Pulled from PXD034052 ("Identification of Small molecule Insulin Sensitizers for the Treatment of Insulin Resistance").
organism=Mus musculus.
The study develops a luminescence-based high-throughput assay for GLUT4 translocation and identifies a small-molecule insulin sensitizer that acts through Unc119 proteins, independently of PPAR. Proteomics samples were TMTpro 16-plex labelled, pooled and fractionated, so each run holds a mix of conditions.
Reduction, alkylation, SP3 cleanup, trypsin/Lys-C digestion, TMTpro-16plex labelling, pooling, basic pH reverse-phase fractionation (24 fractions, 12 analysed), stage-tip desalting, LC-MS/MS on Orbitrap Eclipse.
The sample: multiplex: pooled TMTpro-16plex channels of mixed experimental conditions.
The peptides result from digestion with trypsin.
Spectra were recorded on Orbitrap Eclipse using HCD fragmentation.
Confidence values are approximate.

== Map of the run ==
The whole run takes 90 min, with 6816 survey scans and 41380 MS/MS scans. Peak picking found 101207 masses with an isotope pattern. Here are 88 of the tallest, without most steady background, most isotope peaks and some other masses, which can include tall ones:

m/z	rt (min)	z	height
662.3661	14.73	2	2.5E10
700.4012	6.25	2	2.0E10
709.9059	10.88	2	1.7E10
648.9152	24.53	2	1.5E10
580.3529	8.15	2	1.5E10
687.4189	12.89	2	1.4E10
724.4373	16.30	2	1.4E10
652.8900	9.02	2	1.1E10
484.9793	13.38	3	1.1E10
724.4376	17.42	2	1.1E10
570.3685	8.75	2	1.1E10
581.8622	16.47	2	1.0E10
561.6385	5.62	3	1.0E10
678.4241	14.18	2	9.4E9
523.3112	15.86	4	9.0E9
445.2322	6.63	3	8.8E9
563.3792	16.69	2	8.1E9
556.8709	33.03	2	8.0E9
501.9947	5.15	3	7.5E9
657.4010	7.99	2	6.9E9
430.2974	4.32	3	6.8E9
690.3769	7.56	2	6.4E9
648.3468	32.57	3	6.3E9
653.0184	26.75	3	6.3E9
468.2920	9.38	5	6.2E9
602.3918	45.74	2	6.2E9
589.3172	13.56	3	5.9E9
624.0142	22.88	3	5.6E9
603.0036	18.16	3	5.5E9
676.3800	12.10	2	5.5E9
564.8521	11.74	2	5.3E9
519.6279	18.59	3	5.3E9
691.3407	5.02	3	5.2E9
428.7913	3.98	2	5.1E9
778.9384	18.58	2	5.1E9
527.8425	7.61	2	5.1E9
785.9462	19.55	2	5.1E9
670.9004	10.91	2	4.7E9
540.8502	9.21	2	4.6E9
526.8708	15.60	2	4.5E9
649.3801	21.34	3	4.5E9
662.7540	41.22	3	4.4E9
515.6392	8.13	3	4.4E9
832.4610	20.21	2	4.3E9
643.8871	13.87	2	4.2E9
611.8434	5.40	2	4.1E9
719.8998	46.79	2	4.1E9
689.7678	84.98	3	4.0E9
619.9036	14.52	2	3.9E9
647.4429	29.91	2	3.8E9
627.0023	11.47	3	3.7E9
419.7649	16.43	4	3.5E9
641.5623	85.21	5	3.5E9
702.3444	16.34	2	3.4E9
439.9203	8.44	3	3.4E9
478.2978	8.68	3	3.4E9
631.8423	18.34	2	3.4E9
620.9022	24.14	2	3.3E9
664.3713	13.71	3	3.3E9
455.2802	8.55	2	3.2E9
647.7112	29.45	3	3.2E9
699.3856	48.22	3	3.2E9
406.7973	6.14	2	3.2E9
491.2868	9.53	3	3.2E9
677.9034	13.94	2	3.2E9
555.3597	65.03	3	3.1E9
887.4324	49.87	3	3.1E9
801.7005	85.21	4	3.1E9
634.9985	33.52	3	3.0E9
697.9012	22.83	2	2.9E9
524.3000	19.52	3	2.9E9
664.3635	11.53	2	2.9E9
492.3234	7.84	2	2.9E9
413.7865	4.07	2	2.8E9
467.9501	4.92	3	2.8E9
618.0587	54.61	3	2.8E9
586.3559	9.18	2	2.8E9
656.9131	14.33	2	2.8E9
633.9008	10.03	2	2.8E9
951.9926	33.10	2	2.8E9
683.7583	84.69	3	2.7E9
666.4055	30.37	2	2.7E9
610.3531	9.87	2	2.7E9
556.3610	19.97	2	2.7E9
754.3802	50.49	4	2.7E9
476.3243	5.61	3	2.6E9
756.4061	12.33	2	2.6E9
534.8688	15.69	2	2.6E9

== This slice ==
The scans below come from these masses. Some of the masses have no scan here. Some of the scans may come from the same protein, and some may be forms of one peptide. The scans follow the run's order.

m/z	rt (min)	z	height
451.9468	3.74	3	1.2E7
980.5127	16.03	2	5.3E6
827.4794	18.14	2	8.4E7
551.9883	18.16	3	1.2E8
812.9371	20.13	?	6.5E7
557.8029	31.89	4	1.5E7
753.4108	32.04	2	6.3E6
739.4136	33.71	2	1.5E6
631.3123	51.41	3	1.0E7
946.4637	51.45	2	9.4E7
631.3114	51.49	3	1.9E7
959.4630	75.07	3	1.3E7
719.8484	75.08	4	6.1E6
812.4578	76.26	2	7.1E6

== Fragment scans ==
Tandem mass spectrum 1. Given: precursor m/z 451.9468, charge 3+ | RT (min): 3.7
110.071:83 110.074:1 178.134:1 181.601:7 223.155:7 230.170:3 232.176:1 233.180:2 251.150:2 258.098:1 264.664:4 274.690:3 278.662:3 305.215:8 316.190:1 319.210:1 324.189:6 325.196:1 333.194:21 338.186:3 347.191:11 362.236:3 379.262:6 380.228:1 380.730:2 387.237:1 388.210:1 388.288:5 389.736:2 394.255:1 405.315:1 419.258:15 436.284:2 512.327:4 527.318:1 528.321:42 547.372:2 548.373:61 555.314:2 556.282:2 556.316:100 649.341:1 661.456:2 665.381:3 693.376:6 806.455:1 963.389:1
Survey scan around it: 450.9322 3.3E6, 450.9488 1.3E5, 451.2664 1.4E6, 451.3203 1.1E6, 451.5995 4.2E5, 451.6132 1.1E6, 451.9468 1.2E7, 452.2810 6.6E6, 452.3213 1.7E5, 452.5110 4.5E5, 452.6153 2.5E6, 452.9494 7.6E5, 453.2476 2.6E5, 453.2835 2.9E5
Assigned peaks: 548.373 [y2 +PK(+304.21)], 274.690 [y2++], 661.456 [y3 +I], 362.236 [b1 +(+304.21)-G], 419.258 [b2 +G], 556.316 [b3 +H], 278.662 [b3++], 693.376 [b4 +H], 347.191 [b4++], 806.455 [b5 +I], 338.186 [b4-H2O++], 528.321 [a3], 665.381 [a4], 223.155 [HI-CO internal], 251.150 [HI internal], 388.210 [HHI internal], 110.071 [Imm-H], 305.215 [tag ion]
Call: (+304.21)-GGHHIPK(+304.21) (90%)
From: Filamin-B (Flnb, Q80X90)

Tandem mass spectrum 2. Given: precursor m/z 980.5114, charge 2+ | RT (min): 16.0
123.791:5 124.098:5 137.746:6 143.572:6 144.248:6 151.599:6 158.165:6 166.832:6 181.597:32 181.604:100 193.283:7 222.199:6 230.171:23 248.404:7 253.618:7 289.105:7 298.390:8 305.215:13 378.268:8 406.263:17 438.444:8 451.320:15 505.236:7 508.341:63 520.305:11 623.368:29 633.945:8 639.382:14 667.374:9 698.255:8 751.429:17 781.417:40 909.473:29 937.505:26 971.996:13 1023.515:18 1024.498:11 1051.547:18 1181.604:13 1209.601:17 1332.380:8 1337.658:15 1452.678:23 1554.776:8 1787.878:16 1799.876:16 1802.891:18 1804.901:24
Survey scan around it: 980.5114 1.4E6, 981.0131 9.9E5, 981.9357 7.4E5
Assigned peaks: 451.320 [y1 +K(+304.21)], 508.341 [y2 +G], 623.368 [y3 +D], 751.429 [y4 +Q], 937.505 [y5 +W], 1051.547 [y6 +N], 1554.776 [y10], 406.263 [b1 +(+304.21)-T], 520.305 [b2 +N], 667.374 [b3 +F], 781.417 [b4 +N], 909.473 [b5 +Q], 1023.515 [b6 +N], 1209.601 [b7 +W], 1337.658 [b8 +Q], 1452.678 [b9 +D], 378.268 [a1], 639.382 [a3], 1181.604 [a7], 971.996 [precursor-NH3++], 305.215 [tag ion]
Call: (+304.21)-TNFNQNWQDGK(+304.21) (99%)
From: Filamin-B (Flnb, Q80X90)

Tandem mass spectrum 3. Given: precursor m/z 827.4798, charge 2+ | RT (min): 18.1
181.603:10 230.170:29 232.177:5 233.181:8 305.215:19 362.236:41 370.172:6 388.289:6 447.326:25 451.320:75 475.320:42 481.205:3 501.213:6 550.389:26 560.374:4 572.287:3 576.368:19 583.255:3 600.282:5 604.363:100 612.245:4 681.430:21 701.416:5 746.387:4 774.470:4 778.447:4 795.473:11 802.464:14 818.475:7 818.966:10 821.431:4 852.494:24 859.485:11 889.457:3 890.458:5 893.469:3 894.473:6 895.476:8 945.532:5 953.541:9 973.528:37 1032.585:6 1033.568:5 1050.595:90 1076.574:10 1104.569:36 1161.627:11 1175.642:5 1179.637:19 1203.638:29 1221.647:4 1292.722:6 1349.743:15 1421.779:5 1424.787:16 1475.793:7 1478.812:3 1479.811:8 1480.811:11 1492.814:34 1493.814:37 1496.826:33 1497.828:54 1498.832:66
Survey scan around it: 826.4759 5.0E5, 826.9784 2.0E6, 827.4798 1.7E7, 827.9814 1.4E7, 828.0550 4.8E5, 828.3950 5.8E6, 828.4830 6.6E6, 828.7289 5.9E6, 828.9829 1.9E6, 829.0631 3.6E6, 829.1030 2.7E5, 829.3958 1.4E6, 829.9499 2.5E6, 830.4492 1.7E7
Assigned peaks: 451.320 [y1 +K(+304.21)], 550.389 [y2 +V], 681.430 [y3 +M], 795.473 [y4 +N], 852.494 [y5 +G], 953.541 [y6 +T], 1050.595 [y7 +P], 1179.637 [y8 +E], 1292.722 [y9 +I], 362.236 [b1 +(+304.21)-G], 475.320 [b2 +I], 604.363 [b3 +E], 701.416 [b4 +P], 802.464 [b5 +T], 859.485 [b6 +G], 973.528 [b7 +N], 1104.569 [b8 +M], 1203.638 [b9 +V], 778.447 [y4-NH3], 1032.585 [y7-H2O], 1033.568 [y7-NH3], 1161.627 [y8-H2O], 447.326 [a2], 576.368 [a3], 774.470 [a5], 945.532 [a7], 1076.574 [a8], 1175.642 [a9], 818.475 [precursor-H2O++], 818.966 [precursor-NH3++], 370.172 [PTGN internal], 501.213 [PTGNM internal], 600.282 [PTGNMV internal], 305.215 [tag ion]
Call: (+304.21)-GIEPTGNMVK(+304.21) (99%)
From: Filamin-B (Flnb, Q80X90) (or a close relative)

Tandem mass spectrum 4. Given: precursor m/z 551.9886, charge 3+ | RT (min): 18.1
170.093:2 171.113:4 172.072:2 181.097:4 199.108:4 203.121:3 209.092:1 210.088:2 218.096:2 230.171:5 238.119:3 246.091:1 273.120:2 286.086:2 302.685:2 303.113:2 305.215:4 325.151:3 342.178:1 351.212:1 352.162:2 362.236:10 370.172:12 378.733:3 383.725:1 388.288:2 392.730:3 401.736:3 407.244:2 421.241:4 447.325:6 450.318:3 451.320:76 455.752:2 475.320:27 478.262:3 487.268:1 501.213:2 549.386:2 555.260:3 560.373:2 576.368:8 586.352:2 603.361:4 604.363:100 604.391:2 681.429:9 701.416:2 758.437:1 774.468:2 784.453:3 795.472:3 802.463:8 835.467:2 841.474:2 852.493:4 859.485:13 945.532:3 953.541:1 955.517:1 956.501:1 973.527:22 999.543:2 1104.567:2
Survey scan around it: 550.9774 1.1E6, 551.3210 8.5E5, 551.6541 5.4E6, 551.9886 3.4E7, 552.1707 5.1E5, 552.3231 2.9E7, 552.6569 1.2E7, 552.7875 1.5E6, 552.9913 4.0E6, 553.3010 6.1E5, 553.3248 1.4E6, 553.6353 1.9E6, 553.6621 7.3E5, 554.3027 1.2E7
Same neutral mass as scan 3, at another charge and at about the same time. Shared peaks include scan 3's b6, b7, b8, y1, y3, y4, y5 and y6.
Assigned peaks: 451.320 [y1 +K(+304.21)], 681.429 [y3 +MV], 795.472 [y4 +N], 852.493 [y5 +G], 953.541 [y6 +T], 362.236 [b1 +(+304.21)-G], 475.320 [b2 +I], 604.363 [b3 +E], 701.416 [b4 +P], 802.463 [b5 +T], 859.485 [b6 +G], 973.527 [b7 +N], 1104.567 [b8 +M], 835.467 [y5-NH3], 586.352 [b3-H2O], 784.453 [b5-H2O], 841.474 [b6-H2O], 955.517 [b7-H2O], 956.501 [b7-NH3], 447.325 [a2], 576.368 [a3], 774.468 [a5], 945.532 [a7], 171.113 [PT-CO internal], 172.072 [GN internal], 181.097 [PT-H2O internal], 199.108 [PT internal], 218.096 [NM-CO internal], 246.091 [NM internal], 273.120 [TGN internal], 303.113 [GNM internal], 370.172 [PTGN internal], 501.213 [PTGNM internal], 305.215 [tag ion]
Call: (+304.21)-GIEPTGNMVK(+304.21) (99%)
From: Filamin-B (Flnb, Q80X90) (or a close relative)

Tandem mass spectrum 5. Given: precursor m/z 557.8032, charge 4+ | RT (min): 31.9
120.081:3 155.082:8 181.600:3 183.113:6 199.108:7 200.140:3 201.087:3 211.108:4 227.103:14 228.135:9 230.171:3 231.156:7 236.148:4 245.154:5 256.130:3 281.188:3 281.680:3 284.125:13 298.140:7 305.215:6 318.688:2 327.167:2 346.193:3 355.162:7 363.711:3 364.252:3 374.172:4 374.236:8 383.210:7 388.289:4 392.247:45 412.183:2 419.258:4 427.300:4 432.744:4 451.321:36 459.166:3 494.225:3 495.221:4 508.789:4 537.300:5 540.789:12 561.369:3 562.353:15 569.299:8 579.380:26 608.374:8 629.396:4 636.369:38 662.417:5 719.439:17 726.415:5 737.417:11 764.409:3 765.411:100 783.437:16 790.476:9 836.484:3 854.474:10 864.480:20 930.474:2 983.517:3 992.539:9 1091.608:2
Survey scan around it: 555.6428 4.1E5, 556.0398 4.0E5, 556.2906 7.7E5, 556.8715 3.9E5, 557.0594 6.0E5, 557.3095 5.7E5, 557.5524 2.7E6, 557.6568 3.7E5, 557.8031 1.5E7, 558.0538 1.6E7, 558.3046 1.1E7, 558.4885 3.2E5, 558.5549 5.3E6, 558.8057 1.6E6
Assigned peaks: 451.321 [y1 +K(+304.21)], 579.380 [y2 +Q], 726.415 [y3 +M(+15.99)], 363.711 [y3++], 783.437 [y4 +G], 854.474 [y5 +A], 983.517 [y6 +E], 540.789 [y7++ +P], 569.299 [y8++ +G], 392.247 [b1 +(+304.21)-S], 636.369 [b3 +PF], 765.411 [b4 +E], 864.480 [b5 +V], 992.539 [b6 +Q], 1091.608 [b7 +V], 561.369 [y2-H2O], 562.353 [y2-NH3], 281.680 [y2-NH3++], 662.417 [y3-CH4SO], 719.439 [y4-CH4SO], 790.476 [y5-CH4SO], 508.789 [y7-CH4SO++], 537.300 [y8-CH4SO++], 364.252 [a1], 608.374 [a3], 737.417 [a4], 836.484 [a5], 155.082 [GP internal], 199.108 [PE-CO internal], 200.140 [VQ-CO internal], 201.087 [EA internal], 227.103 [PE internal], 228.135 [VQ internal], 284.125 [GPE internal], 298.140 [PEA internal], 355.162 [GPEA internal], 374.172 [PFE internal], 120.081 [Imm-F], 305.215 [tag ion]
Call: (+304.21)-SPFEVQVGPEAGM(+15.99)QK(+304.21) (99%)
From: Filamin-B (Flnb, Q80X90)

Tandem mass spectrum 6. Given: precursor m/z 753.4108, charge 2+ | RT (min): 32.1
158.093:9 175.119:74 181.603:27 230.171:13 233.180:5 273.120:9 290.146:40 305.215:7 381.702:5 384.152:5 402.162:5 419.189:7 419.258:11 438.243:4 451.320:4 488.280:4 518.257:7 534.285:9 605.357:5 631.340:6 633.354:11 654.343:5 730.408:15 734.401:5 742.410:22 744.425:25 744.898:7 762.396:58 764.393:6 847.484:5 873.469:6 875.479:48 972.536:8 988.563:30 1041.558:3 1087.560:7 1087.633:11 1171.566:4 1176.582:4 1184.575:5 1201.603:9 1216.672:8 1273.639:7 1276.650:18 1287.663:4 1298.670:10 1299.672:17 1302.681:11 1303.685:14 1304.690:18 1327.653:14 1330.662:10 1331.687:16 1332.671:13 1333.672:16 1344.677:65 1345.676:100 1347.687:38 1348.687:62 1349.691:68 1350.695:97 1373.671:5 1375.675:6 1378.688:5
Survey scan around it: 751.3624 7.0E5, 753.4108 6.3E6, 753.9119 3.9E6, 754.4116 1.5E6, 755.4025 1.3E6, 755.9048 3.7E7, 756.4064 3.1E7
Assigned peaks: 175.119 [y1 +R], 290.146 [y2 +D], 419.189 [y3 +E], 518.257 [y4 +V], 631.340 [y5 +L], 744.425 [y6 +L], 873.469 [y7 +E], 972.536 [y8 +V], 1087.560 [y9 +S(+27.99)], 419.258 [b1 +(+304.21)-N], 534.285 [b2 +S(+27.99)], 633.354 [b3 +V], 762.396 [b4 +E], 875.479 [b5 +L], 988.563 [b6 +L], 1087.633 [b7 +V], 1216.672 [b8 +E], 158.093 [y1-NH3], 273.120 [y2-NH3], 402.162 [y3-NH3], 605.357 [a3], 734.401 [a4], 847.484 [a5], 744.898 [precursor-NH3++], 305.215 [tag ion]
Call: (+304.21)-NS(+27.99)VELLVEDR (90%)
From: Filamin-B (Flnb, Q80X90)

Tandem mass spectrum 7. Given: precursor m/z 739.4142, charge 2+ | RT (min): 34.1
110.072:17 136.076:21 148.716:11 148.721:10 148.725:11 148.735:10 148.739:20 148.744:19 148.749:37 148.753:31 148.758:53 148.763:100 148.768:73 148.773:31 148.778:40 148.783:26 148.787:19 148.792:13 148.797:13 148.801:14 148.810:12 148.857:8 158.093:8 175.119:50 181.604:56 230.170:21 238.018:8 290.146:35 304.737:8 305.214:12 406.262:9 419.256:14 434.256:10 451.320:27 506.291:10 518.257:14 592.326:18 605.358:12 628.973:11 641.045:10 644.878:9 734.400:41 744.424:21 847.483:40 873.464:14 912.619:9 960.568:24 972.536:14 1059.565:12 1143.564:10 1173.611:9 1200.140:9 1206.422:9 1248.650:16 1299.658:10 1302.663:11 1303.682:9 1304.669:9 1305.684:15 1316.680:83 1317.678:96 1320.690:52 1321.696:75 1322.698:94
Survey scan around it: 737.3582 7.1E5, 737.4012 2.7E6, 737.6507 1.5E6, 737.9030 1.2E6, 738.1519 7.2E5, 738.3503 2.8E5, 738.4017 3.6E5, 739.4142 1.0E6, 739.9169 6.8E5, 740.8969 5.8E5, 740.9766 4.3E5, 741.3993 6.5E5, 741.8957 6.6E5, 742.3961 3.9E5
Relative to scan 6, this peptide measures about 27.99 Da lighter. Recurring here: that scan's b1, y1, y2, y4, y6, y7 and y8. Shifted by that mass: that scan's b2 to 506.291, b3 to 605.358, b4 to 734.400, b5 to 847.483, b6 to 960.568.
Assigned peaks: 175.119 [y1 +R], 290.146 [y2 +D], 518.257 [y4 +VE], 744.424 [y6 +LL], 873.464 [y7 +E], 972.536 [y8 +V], 1059.565 [y9 +S], 419.256 [b1 +(+304.21)-N], 506.291 [b2 +S], 605.358 [b3 +V], 734.400 [b4 +E], 847.483 [b5 +L], 960.568 [b6 +L], 158.093 [y1-NH3], 305.214 [tag ion]
Call: (+304.21)-NSVELLVEDR (99%)
From: Filamin-B (Flnb, Q80X90)

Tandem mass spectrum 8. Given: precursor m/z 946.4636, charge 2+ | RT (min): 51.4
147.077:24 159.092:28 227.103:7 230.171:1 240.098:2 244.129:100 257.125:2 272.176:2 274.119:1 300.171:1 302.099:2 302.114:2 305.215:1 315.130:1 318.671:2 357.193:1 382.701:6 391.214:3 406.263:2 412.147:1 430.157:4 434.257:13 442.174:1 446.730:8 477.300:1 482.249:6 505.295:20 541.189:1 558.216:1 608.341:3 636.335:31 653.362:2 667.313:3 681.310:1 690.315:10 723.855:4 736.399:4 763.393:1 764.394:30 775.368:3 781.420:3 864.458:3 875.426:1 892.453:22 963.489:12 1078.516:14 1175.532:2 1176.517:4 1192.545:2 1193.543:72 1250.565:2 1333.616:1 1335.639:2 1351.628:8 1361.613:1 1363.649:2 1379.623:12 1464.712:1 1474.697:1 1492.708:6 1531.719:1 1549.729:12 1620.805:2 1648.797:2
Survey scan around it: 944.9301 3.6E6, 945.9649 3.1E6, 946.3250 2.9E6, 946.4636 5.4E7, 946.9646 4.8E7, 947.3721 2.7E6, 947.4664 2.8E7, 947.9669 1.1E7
Assigned peaks: 147.077 [y1 +Q], 244.129 [y2 +P], 434.257 [b1 +(+304.21)-E], 505.295 [b2 +A], 636.335 [b3 +M], 764.394 [b4 +Q], 892.453 [b5 +Q], 963.489 [b6 +A], 1078.516 [b7 +D], 1193.543 [b8 +D], 1379.623 [b9 +W], 1492.708 [b10 +L], 1549.729 [b11 +G], 1648.797 [b12 +V], 227.103 [y2-NH3], 875.426 [b5-NH3], 1175.532 [b8-H2O], 1176.517 [b8-NH3], 1361.613 [b9-H2O], 1474.697 [b10-H2O], 1531.719 [b11-H2O], 406.263 [a1], 477.300 [a2], 608.341 [a3], 736.399 [a4], 864.458 [a5], 1351.628 [a9], 1464.712 [a10], 1620.805 [a12], 257.125 [QQ internal], 272.176 [WL-CO internal], 274.119 [DW-CO internal], 300.171 [WL internal], 302.099 [ADD internal], 302.114 [DW internal], 315.130 [QAD internal], 357.193 [WLG internal], 430.157 [QADD internal], 159.092 [Imm-W], 305.215 [tag ion]
Call: (+304.21)-EAMQQADDWLGVPQ (99%)
From: Filamin-B (Flnb, Q80X90) (or a close relative)

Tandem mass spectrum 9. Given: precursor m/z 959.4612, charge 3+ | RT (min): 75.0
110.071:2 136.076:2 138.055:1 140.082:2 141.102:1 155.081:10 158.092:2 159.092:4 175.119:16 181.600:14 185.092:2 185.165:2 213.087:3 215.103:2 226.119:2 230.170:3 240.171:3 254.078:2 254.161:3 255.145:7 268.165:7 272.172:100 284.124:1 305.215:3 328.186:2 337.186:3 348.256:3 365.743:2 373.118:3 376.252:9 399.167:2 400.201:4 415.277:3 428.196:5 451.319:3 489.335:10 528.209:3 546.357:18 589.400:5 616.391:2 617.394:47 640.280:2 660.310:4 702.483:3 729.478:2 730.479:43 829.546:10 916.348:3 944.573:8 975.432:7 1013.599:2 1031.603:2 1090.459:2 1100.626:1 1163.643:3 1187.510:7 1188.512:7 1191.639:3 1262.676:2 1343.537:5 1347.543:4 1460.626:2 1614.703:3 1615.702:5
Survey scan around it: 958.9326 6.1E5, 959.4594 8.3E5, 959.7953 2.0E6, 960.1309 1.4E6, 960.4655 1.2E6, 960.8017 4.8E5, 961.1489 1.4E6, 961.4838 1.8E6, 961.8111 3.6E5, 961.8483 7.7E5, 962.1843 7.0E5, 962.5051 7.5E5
Assigned peaks: 175.119 [y1 +R], 272.172 [y2 +P], 660.310 [y5 +SWD], 975.432 [y7 +WE], 1090.459 [y8 +D], 1187.510 [y9 +P], 1347.543 [y10 +C(+57.02)], 1460.626 [y11 +L], 1614.703 [y13 +PG], 376.252 [b1 +(+304.21)-A], 489.335 [b2 +L], 546.357 [b3 +G], 617.394 [b4 +A], 730.479 [b5 +L], 829.546 [b6 +V], 944.573 [b7 +D], 1031.603 [b8 +S], 1191.639 [b9 +C(+57.02)], 1262.676 [b10 +A], 158.092 [y1-NH3], 254.161 [y2-H2O], 255.145 [y2-NH3], 1013.599 [b8-H2O], 348.256 [a1], 589.400 [a4], 702.483 [a5], 1163.643 [a9], 155.081 [PG internal], 185.092 [PD-CO internal], 213.087 [PD internal], 215.103 [VD internal], 226.119 [APG internal], 268.165 [PGL internal], 328.186 [LVD internal], 373.118 [C(+57.02)PD internal], 399.167 [PDW internal], 428.196 [PGLC(+57.02) internal], 528.209 [PDWE internal], 640.280 [PGLC(+57.02)PD internal], 159.092 [Imm-W], 305.215 [tag ion], 1188.512 [y9 isotope], 1615.702 [y13 isotope]
Call: (+304.21)-ALGALVDSC(+57.02)APGLC(+57.02)PDWESWDPR (99%)
From: Filamin-B (Flnb, Q80X90)

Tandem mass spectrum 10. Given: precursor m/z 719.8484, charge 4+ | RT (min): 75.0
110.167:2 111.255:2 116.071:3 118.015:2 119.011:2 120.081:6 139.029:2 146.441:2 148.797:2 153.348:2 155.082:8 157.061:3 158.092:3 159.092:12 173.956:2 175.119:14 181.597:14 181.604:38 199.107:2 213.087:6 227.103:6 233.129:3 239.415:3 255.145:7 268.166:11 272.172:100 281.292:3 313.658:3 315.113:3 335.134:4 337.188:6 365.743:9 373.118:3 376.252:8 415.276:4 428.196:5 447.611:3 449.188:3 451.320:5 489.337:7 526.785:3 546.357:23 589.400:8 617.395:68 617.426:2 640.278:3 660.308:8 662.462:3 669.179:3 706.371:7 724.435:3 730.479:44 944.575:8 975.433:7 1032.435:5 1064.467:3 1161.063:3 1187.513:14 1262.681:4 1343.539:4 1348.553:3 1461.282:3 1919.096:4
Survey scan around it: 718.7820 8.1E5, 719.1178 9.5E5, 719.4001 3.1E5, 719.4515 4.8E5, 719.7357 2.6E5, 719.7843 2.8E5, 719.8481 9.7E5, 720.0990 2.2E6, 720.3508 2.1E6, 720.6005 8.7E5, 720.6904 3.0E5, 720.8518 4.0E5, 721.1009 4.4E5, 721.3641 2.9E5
The same neutral mass as scan 9, at another charge and at about the same time. The peaks in common include that scan's b5, b7, b10, y1, y2, y5, y7 and y9.
Assigned peaks: 175.119 [y1 +R], 272.172 [y2 +P], 660.308 [y5 +SWD], 975.433 [y7 +WE], 1187.513 [y9 +PD], 376.252 [b1 +(+304.21)-A], 489.337 [b2 +L], 546.357 [b3 +G], 617.395 [b4 +A], 730.479 [b5 +L], 944.575 [b7 +VD], 1262.681 [b10 +SC(+57.02)A], 158.092 [y1-NH3], 255.145 [y2-NH3], 589.400 [a4], 155.082 [PG internal], 213.087 [PD internal], 268.166 [PGL internal], 373.118 [C(+57.02)PD internal], 428.196 [PGLC(+57.02) internal], 640.278 [PGLC(+57.02)PD internal], 159.092 [Imm-W]
Call: (+304.21)-ALGALVDSC(+57.02)APGLC(+57.02)PDWESWDPR (99%)
From: Filamin-B (Flnb, Q80X90)

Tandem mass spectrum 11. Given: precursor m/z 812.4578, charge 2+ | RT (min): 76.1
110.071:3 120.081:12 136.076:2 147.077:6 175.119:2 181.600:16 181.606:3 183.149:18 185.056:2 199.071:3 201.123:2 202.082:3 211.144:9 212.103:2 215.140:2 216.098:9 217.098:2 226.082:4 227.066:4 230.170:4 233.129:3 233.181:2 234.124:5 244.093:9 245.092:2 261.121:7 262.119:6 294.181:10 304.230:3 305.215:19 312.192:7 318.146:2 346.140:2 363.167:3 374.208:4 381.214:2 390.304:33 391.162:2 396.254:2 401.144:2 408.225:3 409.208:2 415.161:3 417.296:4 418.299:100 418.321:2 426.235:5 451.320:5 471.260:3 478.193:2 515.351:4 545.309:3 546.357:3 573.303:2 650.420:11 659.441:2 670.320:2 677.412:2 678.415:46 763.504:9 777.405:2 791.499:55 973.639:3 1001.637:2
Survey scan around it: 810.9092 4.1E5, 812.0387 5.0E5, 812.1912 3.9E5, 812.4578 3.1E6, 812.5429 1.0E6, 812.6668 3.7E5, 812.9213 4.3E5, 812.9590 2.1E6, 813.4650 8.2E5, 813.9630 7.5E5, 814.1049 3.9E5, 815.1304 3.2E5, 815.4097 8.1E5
Assigned peaks: 147.077 [y1 +Q], 261.121 [y2 +N], 418.299 [b1 +(+304.21)-I], 515.351 [b2 +P], 678.415 [b3 +Y], 791.499 [b4 +L], 1001.637 [b6 +PI], 244.093 [y2-NH3], 391.162 [y3-NH3], 390.304 [a1], 650.420 [a3], 763.504 [a4], 973.639 [a6], 183.149 [LP-CO internal], 211.144 [LP internal], 215.140 [IT internal], 216.098 [TN internal], 234.124 [NF-CO internal], 262.119 [NF internal], 294.181 [PIT-H2O internal], 312.192 [PIT internal], 363.167 [TNF internal], 374.208 [PYL internal], 426.235 [PITN internal], 471.260 [PYLP internal], 573.303 [PITNF internal], 120.081 [Imm-F], 136.076 [Imm-Y], 305.215 [tag ion]
Call: (+304.21)-IPYLPITNFNQ (99%)
From: Filamin-B (Flnb, Q80X90)

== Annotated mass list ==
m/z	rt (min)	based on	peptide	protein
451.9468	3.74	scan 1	(+304.21)-GGHHIPK(+304.21)	Flnb
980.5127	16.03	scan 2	(+304.21)-TNFNQNWQDGK(+304.21)	Flnb
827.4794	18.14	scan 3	(+304.21)-GIEPTGNMVK(+304.21)	Flnb (or a close relative)
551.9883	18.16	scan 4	(+304.21)-GIEPTGNMVK(+304.21)	Flnb (or a close relative)
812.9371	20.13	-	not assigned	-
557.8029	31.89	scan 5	(+304.21)-SPFEVQVGPEAGM(+15.99)QK(+304.21)	Flnb
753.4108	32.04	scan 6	(+304.21)-NS(+27.99)VELLVEDR	Flnb
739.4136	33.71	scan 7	(+304.21)-NSVELLVEDR	Flnb
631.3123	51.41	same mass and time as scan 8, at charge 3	(+304.21)-EAMQQADDWLGVPQ	Flnb (or a close relative)
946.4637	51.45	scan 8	(+304.21)-EAMQQADDWLGVPQ	Flnb (or a close relative)
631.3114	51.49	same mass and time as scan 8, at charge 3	(+304.21)-EAMQQADDWLGVPQ	Flnb (or a close relative)
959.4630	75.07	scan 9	(+304.21)-ALGALVDSC(+57.02)APGLC(+57.02)PDWESWDPR	Flnb
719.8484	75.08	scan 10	(+304.21)-ALGALVDSC(+57.02)APGLC(+57.02)PDWESWDPR	Flnb
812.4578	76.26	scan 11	(+304.21)-IPYLPITNFNQ	Flnb

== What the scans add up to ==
- Scans 1, 2, 3, 4, 5, 6, 7, 8, 9, 10 and 11: 8 peptides of Filamin-B (Flnb, Q80X90). These scans cover residues 153-192, 200-213, 263-272, 400-409 and 530-551 of its 2602 residues. 2 of the peptides could also come from a close relative.